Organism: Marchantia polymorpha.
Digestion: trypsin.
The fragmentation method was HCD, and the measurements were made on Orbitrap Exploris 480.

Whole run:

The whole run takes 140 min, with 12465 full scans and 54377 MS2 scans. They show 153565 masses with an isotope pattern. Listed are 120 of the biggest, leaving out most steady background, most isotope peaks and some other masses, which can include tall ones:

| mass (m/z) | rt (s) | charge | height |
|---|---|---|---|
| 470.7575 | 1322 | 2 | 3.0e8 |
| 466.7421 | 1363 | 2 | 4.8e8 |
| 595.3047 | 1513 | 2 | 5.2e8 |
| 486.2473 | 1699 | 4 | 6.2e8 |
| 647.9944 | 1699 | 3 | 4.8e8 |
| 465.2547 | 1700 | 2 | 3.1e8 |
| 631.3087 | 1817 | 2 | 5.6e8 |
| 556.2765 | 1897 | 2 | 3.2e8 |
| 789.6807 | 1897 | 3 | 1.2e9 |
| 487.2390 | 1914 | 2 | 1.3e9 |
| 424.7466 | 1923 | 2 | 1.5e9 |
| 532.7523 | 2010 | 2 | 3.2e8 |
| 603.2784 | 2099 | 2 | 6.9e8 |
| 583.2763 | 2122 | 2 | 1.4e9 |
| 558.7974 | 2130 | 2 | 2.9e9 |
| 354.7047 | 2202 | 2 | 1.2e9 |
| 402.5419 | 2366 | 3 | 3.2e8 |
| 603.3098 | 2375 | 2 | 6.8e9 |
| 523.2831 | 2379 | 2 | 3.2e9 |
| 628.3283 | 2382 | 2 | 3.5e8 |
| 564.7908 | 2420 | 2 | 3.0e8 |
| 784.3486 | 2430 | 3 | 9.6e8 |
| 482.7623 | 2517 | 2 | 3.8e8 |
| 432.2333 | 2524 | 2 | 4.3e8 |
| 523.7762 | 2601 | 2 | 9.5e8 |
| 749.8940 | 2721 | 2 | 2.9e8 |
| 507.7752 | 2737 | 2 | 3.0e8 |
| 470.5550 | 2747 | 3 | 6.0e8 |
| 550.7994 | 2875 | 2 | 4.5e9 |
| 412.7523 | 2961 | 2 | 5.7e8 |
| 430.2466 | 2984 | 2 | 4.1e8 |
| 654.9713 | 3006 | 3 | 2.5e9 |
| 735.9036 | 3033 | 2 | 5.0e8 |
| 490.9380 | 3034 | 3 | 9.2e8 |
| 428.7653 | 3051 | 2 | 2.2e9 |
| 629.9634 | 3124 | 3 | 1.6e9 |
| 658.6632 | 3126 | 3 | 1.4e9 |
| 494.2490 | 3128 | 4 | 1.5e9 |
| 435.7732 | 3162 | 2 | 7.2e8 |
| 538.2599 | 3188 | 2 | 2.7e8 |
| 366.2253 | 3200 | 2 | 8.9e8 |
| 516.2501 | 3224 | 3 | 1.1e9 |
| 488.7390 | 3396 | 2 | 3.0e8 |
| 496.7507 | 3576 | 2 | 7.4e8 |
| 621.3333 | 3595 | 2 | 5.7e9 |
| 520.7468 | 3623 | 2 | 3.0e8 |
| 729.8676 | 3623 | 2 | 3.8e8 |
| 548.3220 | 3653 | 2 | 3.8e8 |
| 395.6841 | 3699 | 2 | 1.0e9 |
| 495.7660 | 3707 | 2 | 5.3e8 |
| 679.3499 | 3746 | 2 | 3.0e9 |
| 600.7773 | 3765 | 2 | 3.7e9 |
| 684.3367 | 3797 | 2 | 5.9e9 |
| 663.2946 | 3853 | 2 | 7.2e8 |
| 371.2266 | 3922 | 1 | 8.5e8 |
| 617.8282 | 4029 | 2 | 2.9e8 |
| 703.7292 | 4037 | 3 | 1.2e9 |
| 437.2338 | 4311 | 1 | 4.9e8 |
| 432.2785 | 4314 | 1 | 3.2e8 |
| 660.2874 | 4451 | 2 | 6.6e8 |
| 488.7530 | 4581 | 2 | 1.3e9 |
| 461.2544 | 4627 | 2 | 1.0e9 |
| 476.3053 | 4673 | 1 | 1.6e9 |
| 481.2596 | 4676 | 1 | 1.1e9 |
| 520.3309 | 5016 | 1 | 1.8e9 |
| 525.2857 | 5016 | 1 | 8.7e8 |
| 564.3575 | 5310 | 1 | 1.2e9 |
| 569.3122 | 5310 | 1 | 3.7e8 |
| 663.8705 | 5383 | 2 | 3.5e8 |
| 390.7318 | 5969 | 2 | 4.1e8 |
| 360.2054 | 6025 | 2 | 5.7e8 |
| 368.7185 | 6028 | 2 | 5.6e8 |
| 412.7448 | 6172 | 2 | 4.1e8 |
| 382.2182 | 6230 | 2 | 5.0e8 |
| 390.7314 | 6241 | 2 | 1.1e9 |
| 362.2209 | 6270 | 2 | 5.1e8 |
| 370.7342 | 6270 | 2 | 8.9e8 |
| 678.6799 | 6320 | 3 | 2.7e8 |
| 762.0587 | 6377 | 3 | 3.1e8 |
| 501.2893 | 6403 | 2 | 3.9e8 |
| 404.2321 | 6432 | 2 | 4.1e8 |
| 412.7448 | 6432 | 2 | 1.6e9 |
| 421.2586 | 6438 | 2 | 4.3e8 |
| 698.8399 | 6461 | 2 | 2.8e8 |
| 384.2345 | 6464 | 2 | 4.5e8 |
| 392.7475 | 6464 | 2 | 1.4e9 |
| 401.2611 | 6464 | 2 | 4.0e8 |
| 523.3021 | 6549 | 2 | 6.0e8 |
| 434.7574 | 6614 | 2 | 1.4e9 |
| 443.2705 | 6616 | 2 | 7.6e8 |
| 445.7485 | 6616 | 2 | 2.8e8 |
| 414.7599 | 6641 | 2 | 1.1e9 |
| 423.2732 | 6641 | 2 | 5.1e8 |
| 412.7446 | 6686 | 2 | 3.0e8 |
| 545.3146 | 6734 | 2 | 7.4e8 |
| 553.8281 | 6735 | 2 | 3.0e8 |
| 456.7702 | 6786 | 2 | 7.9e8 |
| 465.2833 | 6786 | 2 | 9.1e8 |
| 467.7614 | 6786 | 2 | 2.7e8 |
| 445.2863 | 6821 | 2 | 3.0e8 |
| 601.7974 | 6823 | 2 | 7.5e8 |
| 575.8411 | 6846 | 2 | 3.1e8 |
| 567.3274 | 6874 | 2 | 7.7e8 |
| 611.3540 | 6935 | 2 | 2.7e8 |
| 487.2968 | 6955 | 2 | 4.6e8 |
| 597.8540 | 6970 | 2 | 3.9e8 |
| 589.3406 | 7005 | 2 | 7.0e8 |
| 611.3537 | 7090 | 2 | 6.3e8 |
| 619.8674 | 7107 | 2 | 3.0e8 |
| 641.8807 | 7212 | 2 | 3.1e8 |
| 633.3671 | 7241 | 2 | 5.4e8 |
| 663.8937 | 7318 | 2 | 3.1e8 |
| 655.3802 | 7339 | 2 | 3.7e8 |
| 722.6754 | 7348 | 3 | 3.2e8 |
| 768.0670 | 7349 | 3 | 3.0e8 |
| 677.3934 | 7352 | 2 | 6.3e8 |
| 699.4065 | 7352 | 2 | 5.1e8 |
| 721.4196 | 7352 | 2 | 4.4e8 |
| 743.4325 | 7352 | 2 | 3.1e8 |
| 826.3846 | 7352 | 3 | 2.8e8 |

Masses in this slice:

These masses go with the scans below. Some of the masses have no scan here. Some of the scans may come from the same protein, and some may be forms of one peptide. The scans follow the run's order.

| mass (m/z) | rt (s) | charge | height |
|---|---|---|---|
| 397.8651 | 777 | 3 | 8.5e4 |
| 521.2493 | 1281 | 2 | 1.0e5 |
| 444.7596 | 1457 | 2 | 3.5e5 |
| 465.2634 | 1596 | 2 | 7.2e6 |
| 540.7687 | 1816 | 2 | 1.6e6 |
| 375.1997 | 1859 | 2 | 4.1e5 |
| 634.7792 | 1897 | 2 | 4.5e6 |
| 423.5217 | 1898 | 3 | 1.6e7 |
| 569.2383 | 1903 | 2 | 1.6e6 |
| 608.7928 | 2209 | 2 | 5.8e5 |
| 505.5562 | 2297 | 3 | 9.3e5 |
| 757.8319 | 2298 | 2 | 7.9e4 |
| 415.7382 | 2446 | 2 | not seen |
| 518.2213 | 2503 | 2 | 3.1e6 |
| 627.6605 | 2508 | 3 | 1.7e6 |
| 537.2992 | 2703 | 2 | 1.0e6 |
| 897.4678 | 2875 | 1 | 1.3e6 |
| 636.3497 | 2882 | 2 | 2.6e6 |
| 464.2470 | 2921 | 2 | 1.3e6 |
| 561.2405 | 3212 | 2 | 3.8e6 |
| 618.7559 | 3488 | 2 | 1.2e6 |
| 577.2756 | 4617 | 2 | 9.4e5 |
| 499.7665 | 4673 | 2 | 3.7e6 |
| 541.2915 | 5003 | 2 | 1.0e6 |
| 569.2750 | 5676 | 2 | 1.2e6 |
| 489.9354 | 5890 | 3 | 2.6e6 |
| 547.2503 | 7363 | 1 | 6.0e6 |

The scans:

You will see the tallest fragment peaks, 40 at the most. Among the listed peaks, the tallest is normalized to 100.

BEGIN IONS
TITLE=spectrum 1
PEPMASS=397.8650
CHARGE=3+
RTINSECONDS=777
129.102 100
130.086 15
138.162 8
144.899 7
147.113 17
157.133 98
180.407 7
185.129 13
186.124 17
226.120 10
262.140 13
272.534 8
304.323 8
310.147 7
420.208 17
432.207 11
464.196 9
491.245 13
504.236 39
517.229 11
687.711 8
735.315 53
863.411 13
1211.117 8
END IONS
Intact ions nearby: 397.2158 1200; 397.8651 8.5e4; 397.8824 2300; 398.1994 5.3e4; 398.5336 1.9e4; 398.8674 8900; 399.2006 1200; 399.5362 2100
Peptide candidates:
  ALSGKDEAGTDK (0.99)
Peak labels:
  129.102 y1-18
  130.086 y1-17
  147.113 y1
  157.133 a2
  185.129 b2
  186.124 int(GK)
  262.140 y2
  420.208 y4
  432.207 y8^2
  491.245 y5
  504.236 y10^2
  735.315 y7
  863.411 y8

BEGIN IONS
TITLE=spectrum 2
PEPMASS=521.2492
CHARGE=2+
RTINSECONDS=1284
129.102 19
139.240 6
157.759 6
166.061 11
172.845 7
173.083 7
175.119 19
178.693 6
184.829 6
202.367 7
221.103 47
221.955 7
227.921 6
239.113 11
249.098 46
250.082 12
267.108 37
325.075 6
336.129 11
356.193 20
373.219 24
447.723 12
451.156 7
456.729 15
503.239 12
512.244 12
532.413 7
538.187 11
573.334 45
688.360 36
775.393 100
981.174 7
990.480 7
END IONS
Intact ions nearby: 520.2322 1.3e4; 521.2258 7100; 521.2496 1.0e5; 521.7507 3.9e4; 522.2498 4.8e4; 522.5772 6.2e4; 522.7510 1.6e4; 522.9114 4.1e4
Peptide candidates:
  EHSDSLPTR (0.99)
Peak labels:
  175.119 y1
  239.113 a2
  249.098 b2-18
  267.108 b2
  336.129 b3-18
  356.193 y3-17
  373.219 y3
  447.723 y8-18^2
  451.156 b4-18
  456.729 y8^2
  512.244 p-18^2
  538.187 b5-18
  573.334 y5
  688.360 y6
  775.393 y7

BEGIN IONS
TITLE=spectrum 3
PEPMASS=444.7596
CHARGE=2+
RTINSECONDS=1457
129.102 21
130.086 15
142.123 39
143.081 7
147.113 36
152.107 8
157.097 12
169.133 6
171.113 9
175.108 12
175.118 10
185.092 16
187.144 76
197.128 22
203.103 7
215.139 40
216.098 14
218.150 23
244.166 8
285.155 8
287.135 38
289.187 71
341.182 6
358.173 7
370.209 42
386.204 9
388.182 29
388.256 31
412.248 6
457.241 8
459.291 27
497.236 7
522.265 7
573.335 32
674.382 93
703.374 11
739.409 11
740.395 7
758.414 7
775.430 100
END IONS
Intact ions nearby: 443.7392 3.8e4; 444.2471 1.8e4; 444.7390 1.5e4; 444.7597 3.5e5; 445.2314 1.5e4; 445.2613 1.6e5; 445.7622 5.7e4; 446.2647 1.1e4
Peptide candidates:
  ITTNAVAAK (0.99)
Peak labels:
  129.102 y1-18
  130.086 y1-17
  143.081 int(AA)
  147.113 y1
  171.113 int(AV)
  175.108 int(TT-28)
  185.092 int(TT-18)
  187.144 a2
  197.128 b2-18
  203.103 int(TT)
  215.139 b2
  216.098 int(TN)
  218.150 y2
  285.155 int(NAV)
  287.135 int(TNA)
  289.187 y3
  386.204 int(TNAV)
  388.182 int(TTNA)
  388.256 y4
  459.291 y5
  573.335 y6
  674.382 y7
  775.430 y8

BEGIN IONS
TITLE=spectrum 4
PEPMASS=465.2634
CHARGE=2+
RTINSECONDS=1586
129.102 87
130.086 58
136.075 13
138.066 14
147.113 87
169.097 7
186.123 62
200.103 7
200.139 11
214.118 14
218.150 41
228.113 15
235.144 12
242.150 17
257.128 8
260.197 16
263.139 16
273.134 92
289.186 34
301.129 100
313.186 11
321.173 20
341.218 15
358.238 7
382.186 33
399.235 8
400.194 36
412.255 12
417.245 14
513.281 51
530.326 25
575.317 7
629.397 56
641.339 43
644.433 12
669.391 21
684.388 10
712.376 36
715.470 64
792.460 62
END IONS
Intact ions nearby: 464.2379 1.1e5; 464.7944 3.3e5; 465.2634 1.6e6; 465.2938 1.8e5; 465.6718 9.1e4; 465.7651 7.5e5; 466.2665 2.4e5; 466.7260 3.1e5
Peptide candidates:
  HYVLQAAK (0.99)
Peak labels:
  129.102 y1-18
  130.086 y1-17
  136.075 immonium Y
  147.113 y1
  200.103 int(QA)
  200.139 y2-18
  218.150 y2
  235.144 int(YV-28)
  242.150 int(LQ)
  263.139 int(YV)
  273.134 a2
  289.186 y3
  301.129 b2
  313.186 int(LQA)
  321.173 b5^2
  341.218 int(VLQ)
  382.186 b3-18
  399.235 y4-18
  400.194 b3
  412.255 int(VLQA)
  417.245 y4
  513.281 b4
  530.326 y5
  629.397 y6
  641.339 b5
  712.376 b6
  792.460 y7

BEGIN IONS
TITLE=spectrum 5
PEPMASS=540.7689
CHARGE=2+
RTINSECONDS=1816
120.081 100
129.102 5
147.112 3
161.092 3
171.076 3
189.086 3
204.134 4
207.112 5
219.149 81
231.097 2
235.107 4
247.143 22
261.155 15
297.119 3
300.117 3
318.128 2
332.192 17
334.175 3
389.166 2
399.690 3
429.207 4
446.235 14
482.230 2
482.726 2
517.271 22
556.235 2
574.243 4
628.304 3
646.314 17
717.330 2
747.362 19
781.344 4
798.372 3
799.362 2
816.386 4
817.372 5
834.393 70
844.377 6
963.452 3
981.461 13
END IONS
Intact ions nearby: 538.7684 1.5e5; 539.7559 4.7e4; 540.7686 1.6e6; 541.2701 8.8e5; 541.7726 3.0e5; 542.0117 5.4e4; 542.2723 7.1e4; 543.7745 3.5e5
Peptide candidates:
  VFSTEANAGGK (0.99)
Peak labels:
  120.081 immonium F
  129.102 y1-18
  147.112 y1
  161.092 int(ST-28)
  171.076 int(ST-18)
  189.086 int(ST)
  204.134 y2
  207.112 int(FS-28)
  219.149 a2
  231.097 int(TE)
  235.107 int(FS)
  247.143 b2
  261.155 y3
  300.117 int(STE-18)
  318.128 int(STE)
  332.192 y4
  334.175 b3
  389.166 int(STEA)
  429.207 y5-17
  446.235 y5
  482.230 y10-18^2
  482.726 y10-17^2
  517.271 y6
  628.304 y7-18
  646.314 y7
  747.362 y8
  816.386 y9-18
  817.372 y9-17
  834.393 y9
  963.452 y10-18
  981.461 y10

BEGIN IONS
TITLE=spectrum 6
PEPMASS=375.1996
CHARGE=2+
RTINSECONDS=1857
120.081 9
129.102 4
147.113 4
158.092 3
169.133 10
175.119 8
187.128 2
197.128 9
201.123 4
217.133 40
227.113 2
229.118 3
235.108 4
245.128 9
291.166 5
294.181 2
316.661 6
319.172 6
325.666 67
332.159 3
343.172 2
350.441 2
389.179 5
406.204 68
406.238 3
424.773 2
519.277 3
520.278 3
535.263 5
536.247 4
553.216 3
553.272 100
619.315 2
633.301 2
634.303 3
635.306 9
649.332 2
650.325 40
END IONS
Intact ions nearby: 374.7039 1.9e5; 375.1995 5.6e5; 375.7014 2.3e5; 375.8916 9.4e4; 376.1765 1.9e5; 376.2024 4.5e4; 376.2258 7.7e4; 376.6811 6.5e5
Peptide candidates:
  VPFSGSR (0.95)
Peak labels:
  120.081 immonium F
  158.092 y1-17
  169.133 a2
  175.119 y1
  197.128 b2
  217.133 int(PF-28)
  235.108 int(FS)
  245.128 int(PF)
  316.661 y6-18^2
  319.172 y3
  325.666 y6^2
  332.159 int(PFS)
  389.179 y4-17
  406.204 y4
  535.263 y5-18
  536.247 y5-17
  553.272 y5
  633.301 y6-17
  650.325 y6

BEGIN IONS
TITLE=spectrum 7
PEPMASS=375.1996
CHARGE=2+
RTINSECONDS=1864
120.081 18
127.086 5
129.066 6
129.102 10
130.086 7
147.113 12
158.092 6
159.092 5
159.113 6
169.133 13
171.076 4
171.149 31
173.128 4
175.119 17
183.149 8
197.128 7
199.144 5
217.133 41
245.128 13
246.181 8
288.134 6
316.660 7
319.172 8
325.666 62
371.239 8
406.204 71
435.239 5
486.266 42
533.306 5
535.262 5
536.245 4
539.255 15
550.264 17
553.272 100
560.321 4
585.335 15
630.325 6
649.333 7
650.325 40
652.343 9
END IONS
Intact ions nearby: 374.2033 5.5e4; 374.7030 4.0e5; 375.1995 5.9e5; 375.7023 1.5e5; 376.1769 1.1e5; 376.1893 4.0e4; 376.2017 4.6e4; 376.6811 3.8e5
Same precursor as scan 6 and at about the same time. Shared peaks include that scan's b2, y1, y3, y4, y5, y6 and y6^2.
Peptide candidates:
  VPFSGSR (0.90)
Peak labels:
  120.081 immonium F
  158.092 y1-17
  169.133 a2
  175.119 y1
  197.128 b2
  217.133 int(PF-28)
  245.128 int(PF)
  316.660 y6-18^2
  319.172 y3
  325.666 y6^2
  406.204 y4
  535.262 y5-18
  536.245 y5-17
  553.272 y5
  650.325 y6

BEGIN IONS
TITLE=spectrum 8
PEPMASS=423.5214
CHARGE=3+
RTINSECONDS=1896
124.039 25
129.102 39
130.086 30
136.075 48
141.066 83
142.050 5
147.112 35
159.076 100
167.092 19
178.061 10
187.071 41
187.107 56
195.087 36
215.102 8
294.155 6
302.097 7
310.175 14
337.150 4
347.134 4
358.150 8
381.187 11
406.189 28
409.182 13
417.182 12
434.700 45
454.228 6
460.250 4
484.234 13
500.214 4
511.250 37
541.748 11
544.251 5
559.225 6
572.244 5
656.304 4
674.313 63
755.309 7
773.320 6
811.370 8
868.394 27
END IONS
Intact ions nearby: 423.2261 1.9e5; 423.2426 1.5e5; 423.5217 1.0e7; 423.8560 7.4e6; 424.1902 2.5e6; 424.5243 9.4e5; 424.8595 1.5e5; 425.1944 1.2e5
Peptide candidates:
  GEDVGHYGGSYK (0.99)
Peak labels:
  129.102 y1-18
  130.086 y1-17
  136.075 immonium Y
  147.112 y1
  159.076 a2
  167.092 int(GH-28)
  187.071 b2
  187.107 int(DV-28)
  195.087 int(GH)
  215.102 int(DV)
  294.155 int(VGH)
  302.097 b3
  310.175 y2
  358.150 int(GHY)
  406.189 y7^2
  409.182 int(DVGH)
  434.700 y8^2
  454.228 y4
  484.234 y9^2
  511.250 y5
  541.748 y10^2
  656.304 y6-18
  674.313 y6
  811.370 y7
  868.394 y8

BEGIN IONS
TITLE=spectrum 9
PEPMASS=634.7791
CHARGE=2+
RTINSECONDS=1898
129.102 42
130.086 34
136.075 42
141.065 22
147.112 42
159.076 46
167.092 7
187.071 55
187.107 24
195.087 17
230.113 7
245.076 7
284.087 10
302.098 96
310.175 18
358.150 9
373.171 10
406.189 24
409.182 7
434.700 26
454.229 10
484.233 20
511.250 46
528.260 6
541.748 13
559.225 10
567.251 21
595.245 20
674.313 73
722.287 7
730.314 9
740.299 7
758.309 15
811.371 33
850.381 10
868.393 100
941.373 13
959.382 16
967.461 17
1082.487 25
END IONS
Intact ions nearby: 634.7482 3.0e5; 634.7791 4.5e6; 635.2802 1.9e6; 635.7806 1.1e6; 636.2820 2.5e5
Same neutral mass as scan 8, at another charge and at about the same time. Recurring here: that scan's y5, y6, y7, y7^2, y8, y8^2, y9^2 and y10^2.
Peptide candidates:
  GEDVGHYGGSYK (0.99)
Peak labels:
  129.102 y1-18
  130.086 y1-17
  136.075 immonium Y
  147.112 y1
  159.076 a2
  167.092 int(GH-28)
  187.071 b2
  195.087 int(GH)
  245.076 int(ED)
  284.087 b3-18
  302.098 b3
  310.175 y2
  358.150 int(GHY)
  406.189 y7^2
  409.182 int(DVGH)
  434.700 y8^2
  454.229 y4
  484.233 y9^2
  511.250 y5
  541.748 y10^2
  567.251 a6
  595.245 b6
  674.313 y6
  730.314 a7
  740.299 b7-18
  758.309 b7
  811.371 y7
  850.381 y8-18
  868.393 y8
  941.373 b10-18
  959.382 b10
  967.461 y9
  1082.487 y10

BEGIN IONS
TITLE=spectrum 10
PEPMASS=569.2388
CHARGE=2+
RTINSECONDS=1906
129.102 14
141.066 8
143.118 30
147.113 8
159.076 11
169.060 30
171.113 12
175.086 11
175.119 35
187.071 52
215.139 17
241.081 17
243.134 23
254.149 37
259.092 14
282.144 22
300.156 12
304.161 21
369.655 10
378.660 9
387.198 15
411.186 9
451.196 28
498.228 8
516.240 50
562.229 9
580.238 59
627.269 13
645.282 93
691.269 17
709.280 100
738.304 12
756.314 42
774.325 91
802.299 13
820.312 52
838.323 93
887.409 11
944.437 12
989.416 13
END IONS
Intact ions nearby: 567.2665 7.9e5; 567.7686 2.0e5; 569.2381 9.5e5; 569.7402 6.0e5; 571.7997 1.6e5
Peptide candidates:
  EGLEEEM[Oxidation]ER (0.99)
Peak labels:
  143.118 int(GL-28)
  159.076 a2
  169.060 b2-18
  171.113 int(GL)
  175.119 y1
  187.071 b2
  215.139 int(LE-28)
  241.081 int(EE-18)
  243.134 int(LE)
  259.092 int(EE)
  282.144 b3-18
  300.156 b3
  304.161 y2
  387.198 y3-64
  411.186 b4-18
  451.196 y3
  516.240 y4-64
  562.229 y4-18
  580.238 y4
  645.282 y5-64
  691.269 y5-18
  709.280 y5
  774.325 y6-64
  820.312 y6-18
  838.323 y6
  887.409 y7-64

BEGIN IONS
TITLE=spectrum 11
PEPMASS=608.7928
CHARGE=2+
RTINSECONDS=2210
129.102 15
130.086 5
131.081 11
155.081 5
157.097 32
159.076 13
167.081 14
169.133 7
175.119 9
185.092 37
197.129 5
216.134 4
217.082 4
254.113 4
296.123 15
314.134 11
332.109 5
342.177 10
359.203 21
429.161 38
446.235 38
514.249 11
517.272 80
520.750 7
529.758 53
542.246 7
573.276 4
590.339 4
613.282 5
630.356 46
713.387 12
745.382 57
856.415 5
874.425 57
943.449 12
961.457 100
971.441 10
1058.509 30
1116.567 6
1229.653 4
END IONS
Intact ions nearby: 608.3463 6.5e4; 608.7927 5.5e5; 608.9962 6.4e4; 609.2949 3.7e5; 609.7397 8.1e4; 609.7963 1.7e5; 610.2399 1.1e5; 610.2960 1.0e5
Peptide candidates:
  ASPSEDIASPSR (0.99)
Peak labels:
  131.081 a2
  157.097 int(SP-28)
  159.076 b2
  167.081 int(SP-18)
  175.119 y1
  185.092 int(SP)
  217.082 int(SE)
  296.123 int(PSE-18)
  314.134 int(PSE)
  332.109 int(SED)
  342.177 y3-17
  359.203 y3
  429.161 int(PSED)
  446.235 y4
  517.272 y5
  520.750 y10-18^2
  529.758 y10^2
  542.246 int(PSEDI)
  573.276 y11^2
  613.282 int(PSEDIA)
  630.356 y6
  745.382 y7
  856.415 y8-18
  874.425 y8
  943.449 y9-18
  961.457 y9
  1058.509 y10

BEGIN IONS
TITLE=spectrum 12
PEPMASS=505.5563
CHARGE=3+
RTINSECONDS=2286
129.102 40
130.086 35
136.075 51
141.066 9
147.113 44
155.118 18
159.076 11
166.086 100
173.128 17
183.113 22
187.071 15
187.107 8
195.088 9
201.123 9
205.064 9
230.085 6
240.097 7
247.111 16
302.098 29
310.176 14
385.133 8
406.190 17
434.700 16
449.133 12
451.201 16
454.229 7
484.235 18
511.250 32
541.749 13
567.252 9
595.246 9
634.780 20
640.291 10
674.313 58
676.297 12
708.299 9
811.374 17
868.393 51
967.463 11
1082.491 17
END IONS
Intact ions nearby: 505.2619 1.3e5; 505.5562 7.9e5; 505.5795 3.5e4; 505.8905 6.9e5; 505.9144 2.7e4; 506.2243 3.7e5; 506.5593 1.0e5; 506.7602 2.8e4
Compared with scan 9, the neutral mass is about 246.10 Da heavier. Shared peaks include scan 9's y7, y7^2, y8, y8^2, y9, y9^2, y10 and y10^2.
Peptide candidates:
  VM[Oxidation]GEDVGHYGGSYK (0.99)
Peak labels:
  129.102 y1-18
  130.086 y1-17
  136.075 immonium Y
  147.113 y1
  159.076 int(GE-28)
  183.113 b2-64
  187.071 int(GE)
  195.088 int(GH)
  205.064 int(M[Oxidation]G)
  247.111 b2
  302.098 int(GED)
  310.176 y2
  406.190 y7^2
  434.700 y8^2
  449.133 int(M[Oxidation]GED)
  454.229 y4
  484.235 y9^2
  511.250 y5
  541.749 y10^2
  634.780 y12^2
  640.291 b7-64
  674.313 y6
  676.297 y13-64^2
  708.299 y13^2
  811.374 y7
  868.393 y8
  967.463 y9
  1082.491 y10

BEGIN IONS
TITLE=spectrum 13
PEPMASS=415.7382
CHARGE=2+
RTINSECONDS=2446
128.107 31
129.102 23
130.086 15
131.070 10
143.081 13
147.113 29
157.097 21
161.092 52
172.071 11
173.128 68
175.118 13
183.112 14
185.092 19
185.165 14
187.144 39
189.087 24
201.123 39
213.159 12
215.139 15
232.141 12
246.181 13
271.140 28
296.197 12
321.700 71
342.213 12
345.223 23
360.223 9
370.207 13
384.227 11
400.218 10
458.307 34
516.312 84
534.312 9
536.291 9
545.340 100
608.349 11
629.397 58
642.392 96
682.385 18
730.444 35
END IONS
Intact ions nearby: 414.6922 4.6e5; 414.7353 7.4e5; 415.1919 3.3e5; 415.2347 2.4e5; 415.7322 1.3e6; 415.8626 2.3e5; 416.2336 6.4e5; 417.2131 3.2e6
Peptide candidates:
  TSPSLIGR (0.98)
Peak labels:
  161.092 a2
  175.118 y1
  189.087 b2
  232.141 y2
  321.700 y6^2
  345.223 y3
  458.307 y4
  545.340 y5
  642.392 y6
Likely also present: VTIVGNVK (2+), giving y1 147.113, b2 201.123, y2 246.181, y3 360.223, y5 516.312, y6 629.397, y7 730.444

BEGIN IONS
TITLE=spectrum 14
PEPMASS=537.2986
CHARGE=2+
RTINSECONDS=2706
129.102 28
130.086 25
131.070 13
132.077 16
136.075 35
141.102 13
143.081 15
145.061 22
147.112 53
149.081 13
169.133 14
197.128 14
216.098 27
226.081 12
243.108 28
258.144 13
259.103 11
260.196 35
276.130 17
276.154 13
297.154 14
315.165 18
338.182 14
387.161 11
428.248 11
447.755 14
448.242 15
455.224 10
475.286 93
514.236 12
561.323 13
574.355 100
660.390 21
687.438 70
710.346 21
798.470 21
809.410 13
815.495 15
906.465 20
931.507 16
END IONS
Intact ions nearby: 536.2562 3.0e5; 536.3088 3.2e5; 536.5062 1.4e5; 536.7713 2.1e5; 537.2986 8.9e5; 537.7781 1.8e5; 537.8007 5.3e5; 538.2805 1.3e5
Peptide candidates:
  GSNQLVSQIK (0.99)
Peak labels:
  129.102 y1-18
  130.086 y1-17
  145.061 b2
  147.112 y1
  216.098 int(SQ)
  243.108 int(NQ)
  259.103 b3
  260.196 y2
  297.154 int(VSQ-18)
  315.165 int(VSQ)
  387.161 b4
  428.248 int(QLVS)
  475.286 y4
  574.355 y5
  687.438 y6
  798.470 y7-17
  815.495 y7

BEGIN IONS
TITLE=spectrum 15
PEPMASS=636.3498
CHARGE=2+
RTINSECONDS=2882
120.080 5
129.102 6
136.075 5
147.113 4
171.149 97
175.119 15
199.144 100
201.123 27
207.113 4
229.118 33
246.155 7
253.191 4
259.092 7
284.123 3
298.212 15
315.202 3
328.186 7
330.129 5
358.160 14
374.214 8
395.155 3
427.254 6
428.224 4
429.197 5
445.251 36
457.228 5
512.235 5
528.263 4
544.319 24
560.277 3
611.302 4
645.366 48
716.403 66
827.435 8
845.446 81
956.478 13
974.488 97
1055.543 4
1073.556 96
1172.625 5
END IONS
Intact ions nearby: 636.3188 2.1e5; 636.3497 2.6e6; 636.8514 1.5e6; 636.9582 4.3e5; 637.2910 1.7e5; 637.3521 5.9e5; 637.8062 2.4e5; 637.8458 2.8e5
Peptide candidates:
  VVVEEATVAQAR (0.99)
Peak labels:
  171.149 a2
  175.119 y1
  199.144 b2
  201.123 int(TV)
  229.118 int(VE)
  246.155 y2
  259.092 int(EE)
  298.212 b3
  328.186 int(VVE)
  330.129 int(EEA)
  358.160 int(VEE)
  374.214 y3
  427.254 b4
  428.224 y4-17
  429.197 int(VEEA)
  445.251 y4
  457.228 int(VVEE)
  544.319 y5
  645.366 y6
  716.403 y7
  845.446 y8
  956.478 y9-18
  974.488 y9
  1055.543 y10-18
  1073.556 y10
  1172.625 y11

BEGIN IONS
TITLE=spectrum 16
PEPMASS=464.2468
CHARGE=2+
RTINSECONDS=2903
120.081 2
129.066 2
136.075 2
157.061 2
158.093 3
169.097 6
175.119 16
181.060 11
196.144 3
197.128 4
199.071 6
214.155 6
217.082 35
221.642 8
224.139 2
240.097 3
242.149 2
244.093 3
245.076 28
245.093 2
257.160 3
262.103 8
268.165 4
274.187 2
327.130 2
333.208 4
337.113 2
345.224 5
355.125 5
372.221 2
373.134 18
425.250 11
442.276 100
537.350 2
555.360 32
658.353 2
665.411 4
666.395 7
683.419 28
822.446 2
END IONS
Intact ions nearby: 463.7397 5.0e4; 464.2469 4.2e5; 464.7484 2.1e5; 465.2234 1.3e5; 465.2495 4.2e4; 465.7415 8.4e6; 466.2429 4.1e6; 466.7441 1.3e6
Peptide candidates:
  DEQLPAVR (0.99)
Peak labels:
  158.093 y1-17
  169.097 int(PA)
  175.119 y1
  214.155 int(QL-28)
  217.082 a2
  221.642 y4^2
  242.149 int(QL)
  245.076 b2
  257.160 y2-17
  268.165 int(PAV)
  274.187 y2
  345.224 y3
  355.125 b3-18
  373.134 b3
  425.250 y4-17
  442.276 y4
  555.360 y5
  666.395 y6-17
  683.419 y6

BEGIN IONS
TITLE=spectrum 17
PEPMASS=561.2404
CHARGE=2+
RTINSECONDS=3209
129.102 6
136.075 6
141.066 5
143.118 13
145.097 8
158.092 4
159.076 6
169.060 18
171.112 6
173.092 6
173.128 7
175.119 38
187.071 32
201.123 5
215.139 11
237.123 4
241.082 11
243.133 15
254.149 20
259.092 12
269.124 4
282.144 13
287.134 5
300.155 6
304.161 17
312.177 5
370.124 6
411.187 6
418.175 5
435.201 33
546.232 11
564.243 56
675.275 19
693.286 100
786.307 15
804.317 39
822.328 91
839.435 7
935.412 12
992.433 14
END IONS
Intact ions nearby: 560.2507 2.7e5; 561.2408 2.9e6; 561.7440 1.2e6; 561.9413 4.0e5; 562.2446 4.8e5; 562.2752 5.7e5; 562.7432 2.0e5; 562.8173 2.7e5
Compared with scan 10, the neutral mass is about 16.00 Da lighter. The peaks in common include scan 10's b2, b3, y1 and y2. Moved by the same mass: scan 10's y3 to 435.201, y4 to 564.243, y5 to 693.286, y6 to 822.328.
Peptide candidates:
  EGLEEEMER (0.99)
Peak labels:
  143.118 int(GL-28)
  158.092 y1-17
  159.076 a2
  169.060 b2-18
  171.112 int(GL)
  175.119 y1
  187.071 b2
  215.139 int(LE-28)
  241.082 int(EE-18)
  243.133 int(LE)
  259.092 int(EE)
  282.144 b3-18
  287.134 y2-17
  300.155 b3
  304.161 y2
  411.187 b4-18
  418.175 y3-17
  435.201 y3
  546.232 y4-18
  564.243 y4
  675.275 y5-18
  693.286 y5
  804.317 y6-18
  822.328 y6
  935.412 y7
  992.433 y8

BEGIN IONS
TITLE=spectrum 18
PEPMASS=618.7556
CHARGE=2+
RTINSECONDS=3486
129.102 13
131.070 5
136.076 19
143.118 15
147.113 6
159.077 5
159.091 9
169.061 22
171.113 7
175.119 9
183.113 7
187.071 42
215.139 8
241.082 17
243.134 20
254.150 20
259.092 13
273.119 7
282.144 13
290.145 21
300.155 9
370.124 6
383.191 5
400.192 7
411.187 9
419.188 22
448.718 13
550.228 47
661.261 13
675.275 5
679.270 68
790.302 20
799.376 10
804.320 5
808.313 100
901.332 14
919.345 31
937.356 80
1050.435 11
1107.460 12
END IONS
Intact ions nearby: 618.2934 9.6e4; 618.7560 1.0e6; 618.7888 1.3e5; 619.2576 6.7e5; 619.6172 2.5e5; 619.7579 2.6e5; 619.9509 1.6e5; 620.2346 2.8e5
Against scan 17, this peptide measures about 115.03 Da heavier. Recurring here: scan 17's b2 and b3. Shifted by that mass: scan 17's y1 to 290.145 (y2 here), y2 to 419.188 (y3 here), y3 to 550.228 (y4 here), y4 to 679.270 (y5 here), y5 to 808.313 (y6 here).
Peptide candidates:
  EGLEEEMERD (0.99)
Peak labels:
  143.118 int(GL-28)
  159.077 a2
  169.061 b2-18
  171.113 int(GL)
  187.071 b2
  215.139 int(LE-28)
  241.082 int(EE-18)
  243.134 int(LE)
  259.092 int(EE)
  273.119 y2-17
  282.144 b3-18
  290.145 y2
  300.155 b3
  411.187 b4-18
  419.188 y3
  550.228 y4
  661.261 y5-18
  679.270 y5
  790.302 y6-18
  808.313 y6
  919.345 y7-18
  937.356 y7
  1050.435 y8
  1107.460 y9

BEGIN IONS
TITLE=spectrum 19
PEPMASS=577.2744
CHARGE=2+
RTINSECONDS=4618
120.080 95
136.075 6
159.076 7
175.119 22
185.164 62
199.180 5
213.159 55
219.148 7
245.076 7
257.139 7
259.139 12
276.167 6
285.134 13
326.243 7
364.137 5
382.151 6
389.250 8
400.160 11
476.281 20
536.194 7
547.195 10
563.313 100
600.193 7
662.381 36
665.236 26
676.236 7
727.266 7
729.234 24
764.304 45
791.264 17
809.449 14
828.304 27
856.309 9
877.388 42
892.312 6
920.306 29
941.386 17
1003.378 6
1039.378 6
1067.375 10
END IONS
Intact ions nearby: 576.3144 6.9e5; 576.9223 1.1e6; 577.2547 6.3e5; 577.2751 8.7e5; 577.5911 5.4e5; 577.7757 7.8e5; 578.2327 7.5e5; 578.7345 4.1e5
Peptide candidates:
  VLIVEEC[Methylthio]M[Oxidation]R (0.99)
Peak labels:
  175.119 y1
  185.164 a2
  213.159 b2
  326.243 b3
  536.194 y4-64
  600.193 y4
  665.236 y5-64
  729.234 y5
  764.304 y6-64
  828.304 y6
  877.388 y7-64
  941.386 y7
Likely also present: HFDM[Oxidation]EDEFVSSITR (3+), giving y2 276.167, b2 285.134, y3 389.250, b3 400.160, y4 476.281, b4 547.195, y5 563.313, y6 662.381, b5 676.236, b6 791.264, y7 809.449, b7 920.306, b8 1067.375

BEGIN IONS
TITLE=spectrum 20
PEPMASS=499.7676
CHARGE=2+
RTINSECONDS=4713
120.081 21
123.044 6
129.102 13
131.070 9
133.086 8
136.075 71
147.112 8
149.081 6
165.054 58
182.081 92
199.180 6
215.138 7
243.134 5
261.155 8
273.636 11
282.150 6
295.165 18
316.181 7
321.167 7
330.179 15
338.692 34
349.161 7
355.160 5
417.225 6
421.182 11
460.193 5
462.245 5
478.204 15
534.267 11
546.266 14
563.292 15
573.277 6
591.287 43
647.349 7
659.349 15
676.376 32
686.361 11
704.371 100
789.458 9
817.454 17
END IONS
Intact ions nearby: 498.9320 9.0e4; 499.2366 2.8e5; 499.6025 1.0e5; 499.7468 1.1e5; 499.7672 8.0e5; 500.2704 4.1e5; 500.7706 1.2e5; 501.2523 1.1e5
Peptide candidates:
  GPGHELLLY (0.99)
Peak labels:
  136.075 immonium Y
  182.081 y1
  215.138 int(EL-28)
  243.134 int(EL)
  295.165 y2
  321.167 a4
  349.161 b4
  421.182 int(PGHE)
  460.193 b5-18
  478.204 b5
  534.267 int(PGHEL)
  563.292 a6
  573.277 b6-18
  591.287 b6
  647.349 int(PGHELL)
  676.376 a7
  686.361 b7-18
  704.371 b7
  789.458 a8
  817.454 b8

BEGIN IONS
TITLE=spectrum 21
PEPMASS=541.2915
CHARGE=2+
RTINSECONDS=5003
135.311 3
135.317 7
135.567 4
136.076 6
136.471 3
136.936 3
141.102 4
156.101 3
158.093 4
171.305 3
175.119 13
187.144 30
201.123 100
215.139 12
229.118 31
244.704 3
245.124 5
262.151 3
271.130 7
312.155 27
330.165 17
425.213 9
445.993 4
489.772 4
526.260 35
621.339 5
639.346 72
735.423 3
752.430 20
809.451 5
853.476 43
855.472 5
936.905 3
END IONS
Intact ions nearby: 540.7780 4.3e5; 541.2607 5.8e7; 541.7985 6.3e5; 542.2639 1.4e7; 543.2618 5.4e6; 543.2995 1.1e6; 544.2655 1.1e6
Peptide candidates:
  DITILTYSR (0.90)
Peak labels:
  136.076 immonium Y
  158.093 y1-17
  175.119 y1
  187.144 int(IT-28)
  201.123 a2
  215.139 int(IT)
  229.118 b2
  245.124 y2-17
  262.151 y2
  312.155 b3-18
  330.165 b3
  425.213 y3
  526.260 y4
  621.339 y5-18
  639.346 y5
  752.430 y6
  853.476 y7

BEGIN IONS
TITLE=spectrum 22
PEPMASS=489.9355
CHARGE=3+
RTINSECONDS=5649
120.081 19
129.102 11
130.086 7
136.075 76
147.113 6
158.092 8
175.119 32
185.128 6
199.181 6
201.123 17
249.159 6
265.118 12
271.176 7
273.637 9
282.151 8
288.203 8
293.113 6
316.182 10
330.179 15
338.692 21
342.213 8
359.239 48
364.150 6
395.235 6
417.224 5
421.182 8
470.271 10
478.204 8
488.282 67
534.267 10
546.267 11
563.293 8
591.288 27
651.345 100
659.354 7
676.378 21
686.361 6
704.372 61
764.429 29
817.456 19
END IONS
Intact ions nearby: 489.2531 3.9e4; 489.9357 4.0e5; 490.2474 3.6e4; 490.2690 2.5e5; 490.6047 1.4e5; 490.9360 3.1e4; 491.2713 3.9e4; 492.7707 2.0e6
Against scan 20, the neutral mass is about 469.26 Da heavier. Shared peaks include that scan's b5, b6, b7 and b8. Moved by the same mass: that scan's y1 to 651.345 (y5 here), y2 to 764.429 (y6 here).
Peptide candidates:
  GPGHELLLYEALR (0.99)
Peak labels:
  136.075 immonium Y
  158.092 y1-17
  175.119 y1
  185.128 int(AL)
  265.118 int(YE-28)
  271.176 y2-17
  288.203 y2
  293.113 int(YE)
  342.213 y3-17
  359.239 y3
  364.150 int(YEA)
  421.182 int(PGHE)
  470.271 y4-18
  478.204 b5
  488.282 y4
  534.267 int(PGHEL)
  563.293 a6
  591.288 b6
  651.345 y5
  676.378 a7
  686.361 b7-18
  704.372 b7
  764.429 y6
  817.456 b8

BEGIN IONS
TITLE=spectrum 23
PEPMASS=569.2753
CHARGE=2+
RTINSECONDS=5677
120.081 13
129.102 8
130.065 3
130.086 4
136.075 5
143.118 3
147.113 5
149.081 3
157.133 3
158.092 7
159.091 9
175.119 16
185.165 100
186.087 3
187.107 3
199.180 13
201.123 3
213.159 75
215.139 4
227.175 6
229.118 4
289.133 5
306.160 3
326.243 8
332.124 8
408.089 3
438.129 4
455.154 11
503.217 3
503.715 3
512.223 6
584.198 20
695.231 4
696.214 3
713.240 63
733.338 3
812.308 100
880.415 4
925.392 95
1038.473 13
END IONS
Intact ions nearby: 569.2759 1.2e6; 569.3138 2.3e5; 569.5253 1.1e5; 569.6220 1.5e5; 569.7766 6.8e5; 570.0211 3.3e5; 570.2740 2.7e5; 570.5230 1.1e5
Against scan 19, the neutral mass is about 16.00 Da lighter. The peaks in common include scan 19's b2, b3 and y1. Shifted by that mass: that scan's y4 to 584.198, y5 to 713.240, y6 to 812.308, y7 to 925.392.
Peptide candidates:
  VLIVEEC[Methylthio]MR (0.99)
Peak labels:
  158.092 y1-17
  175.119 y1
  185.165 a2
  199.180 int(LI-28)
  201.123 int(VE-28)
  213.159 b2
  227.175 int(LI)
  229.118 int(VE)
  289.133 y2-17
  306.160 y2
  326.243 b3
  408.089 int(EEC[Methylthio])
  438.129 y3-17
  455.154 y3
  584.198 y4
  695.231 y5-18
  696.214 y5-17
  713.240 y5
  812.308 y6
  925.392 y7
  1038.473 y8

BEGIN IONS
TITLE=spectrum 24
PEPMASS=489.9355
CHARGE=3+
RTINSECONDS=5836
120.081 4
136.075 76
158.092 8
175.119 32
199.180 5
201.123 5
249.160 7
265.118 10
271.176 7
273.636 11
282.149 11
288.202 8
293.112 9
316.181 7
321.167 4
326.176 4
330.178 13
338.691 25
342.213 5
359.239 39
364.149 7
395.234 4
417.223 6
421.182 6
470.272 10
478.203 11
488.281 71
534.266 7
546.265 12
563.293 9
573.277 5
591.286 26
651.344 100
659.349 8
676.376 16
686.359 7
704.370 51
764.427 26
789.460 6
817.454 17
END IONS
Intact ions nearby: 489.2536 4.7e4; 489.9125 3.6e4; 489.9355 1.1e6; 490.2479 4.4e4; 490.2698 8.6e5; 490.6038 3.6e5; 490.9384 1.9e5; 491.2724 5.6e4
Same precursor as scan 22, but 3 min later. Recurring here: scan 22's b7, b8, y1, y2, y3, y4, y5 and y6.
Peptide candidates:
  GPGHELLLYEALR (0.99)
Peak labels:
  136.075 immonium Y
  158.092 y1-17
  175.119 y1
  265.118 int(YE-28)
  271.176 y2-17
  288.202 y2
  293.112 int(YE)
  326.176 y5^2
  342.213 y3-17
  359.239 y3
  364.149 int(YEA)
  421.182 int(PGHE)
  470.272 y4-18
  478.203 b5
  488.281 y4
  534.266 int(PGHEL)
  563.293 a6
  573.277 b6-18
  591.286 b6
  651.344 y5
  676.376 a7
  686.359 b7-18
  704.370 b7
  764.427 y6
  789.460 a8
  817.454 b8

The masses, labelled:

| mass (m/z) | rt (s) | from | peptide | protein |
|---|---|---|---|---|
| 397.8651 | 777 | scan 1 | ALSGKDEAGTDK | Uncharacterized protein (A0AAF6B6I5) |
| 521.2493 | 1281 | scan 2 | EHSDSLPTR | Uncharacterized protein (A0AAF6B6I5) |
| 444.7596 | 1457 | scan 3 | ITTNAVAAK | pyruvate dehydrogenase (acetyl-transferring) (A0A176WAH0) |
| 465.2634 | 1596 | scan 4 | HYVLQAAK | pyruvate dehydrogenase (acetyl-transferring) (A0A176WAH0) |
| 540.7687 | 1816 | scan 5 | VFSTEANAGGK | Uncharacterized protein (A0AAF6B6I5) |
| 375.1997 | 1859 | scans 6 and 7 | VPFSGSR | Uncharacterized protein (A0AAF6B6I5) |
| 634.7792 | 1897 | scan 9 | GEDVGHYGGSYK | pyruvate dehydrogenase (acetyl-transferring) (A0A176WAH0) |
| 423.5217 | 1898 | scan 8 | GEDVGHYGGSYK | pyruvate dehydrogenase (acetyl-transferring) (A0A176WAH0) |
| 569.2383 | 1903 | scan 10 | EGLEEEM[Oxidation]ER | pyruvate dehydrogenase (acetyl-transferring) (A0A176WAH0) |
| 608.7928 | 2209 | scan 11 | ASPSEDIASPSR | Uncharacterized protein (A0AAF6B6I5) |
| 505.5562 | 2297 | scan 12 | VM[Oxidation]GEDVGHYGGSYK | pyruvate dehydrogenase (acetyl-transferring) (A0A176WAH0) |
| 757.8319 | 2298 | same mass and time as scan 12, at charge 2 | VM[Oxidation]GEDVGHYGGSYK | pyruvate dehydrogenase (acetyl-transferring) (A0A176WAH0) |
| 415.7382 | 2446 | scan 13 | TSPSLIGR | Uncharacterized protein (A0A176WD93) |
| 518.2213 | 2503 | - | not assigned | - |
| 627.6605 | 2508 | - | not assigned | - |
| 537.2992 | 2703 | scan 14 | GSNQLVSQIK | Uncharacterized protein (A0A176WD93) |
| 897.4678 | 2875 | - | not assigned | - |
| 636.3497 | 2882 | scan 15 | VVVEEATVAQAR | Uncharacterized protein (A0AAF6B6I5) |
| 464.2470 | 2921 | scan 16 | DEQLPAVR | Uncharacterized protein (A0AAF6B6I5) |
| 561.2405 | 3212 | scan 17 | EGLEEEMER | pyruvate dehydrogenase (acetyl-transferring) (A0A176WAH0) |
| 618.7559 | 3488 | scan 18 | EGLEEEMERD | pyruvate dehydrogenase (acetyl-transferring) (A0A176WAH0) |
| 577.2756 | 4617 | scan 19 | VLIVEEC[Methylthio]M[Oxidation]R | pyruvate dehydrogenase (acetyl-transferring) (A0A176WAH0) |
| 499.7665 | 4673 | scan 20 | GPGHELLLY | pyruvate dehydrogenase (acetyl-transferring) (A0A176WAH0) |
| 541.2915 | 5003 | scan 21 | DITILTYSR | pyruvate dehydrogenase (acetyl-transferring) (A0A176WAH0) |
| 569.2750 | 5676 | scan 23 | VLIVEEC[Methylthio]MR | pyruvate dehydrogenase (acetyl-transferring) (A0A176WAH0) |
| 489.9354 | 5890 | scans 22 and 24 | GPGHELLLYEALR | pyruvate dehydrogenase (acetyl-transferring) (A0A176WAH0) |
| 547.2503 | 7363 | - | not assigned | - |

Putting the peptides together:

- Scans 1, 2, 5, 6, 7, 11, 15 and 16: 7 peptides of Uncharacterized protein (Mp_4g05080, A0AAF6B6I5). These scans cover residues 1184-1194, 1219-1230, 1408-1419, 1452-1471, 1477-1485 and 1579-1585 of its 1693 residues.
- Scans 3, 4, 8, 9, 10, 12, 17, 18, 19, 20, 21, 22, 23 and 24: 10 peptides of pyruvate dehydrogenase (acetyl-transferring) (AXG93_1112s1030, A0A176WAH0). These scans cover residues 70-78, 89-111, 116-129, 293-301, 304-311 and 346-354 of its 415 residues.
- Scans 13 and 14: 2 peptides of Uncharacterized protein (AXG93_4201s1430, A0A176WD93). These scans cover residues 526-533 and 666-675 of its 909 residues.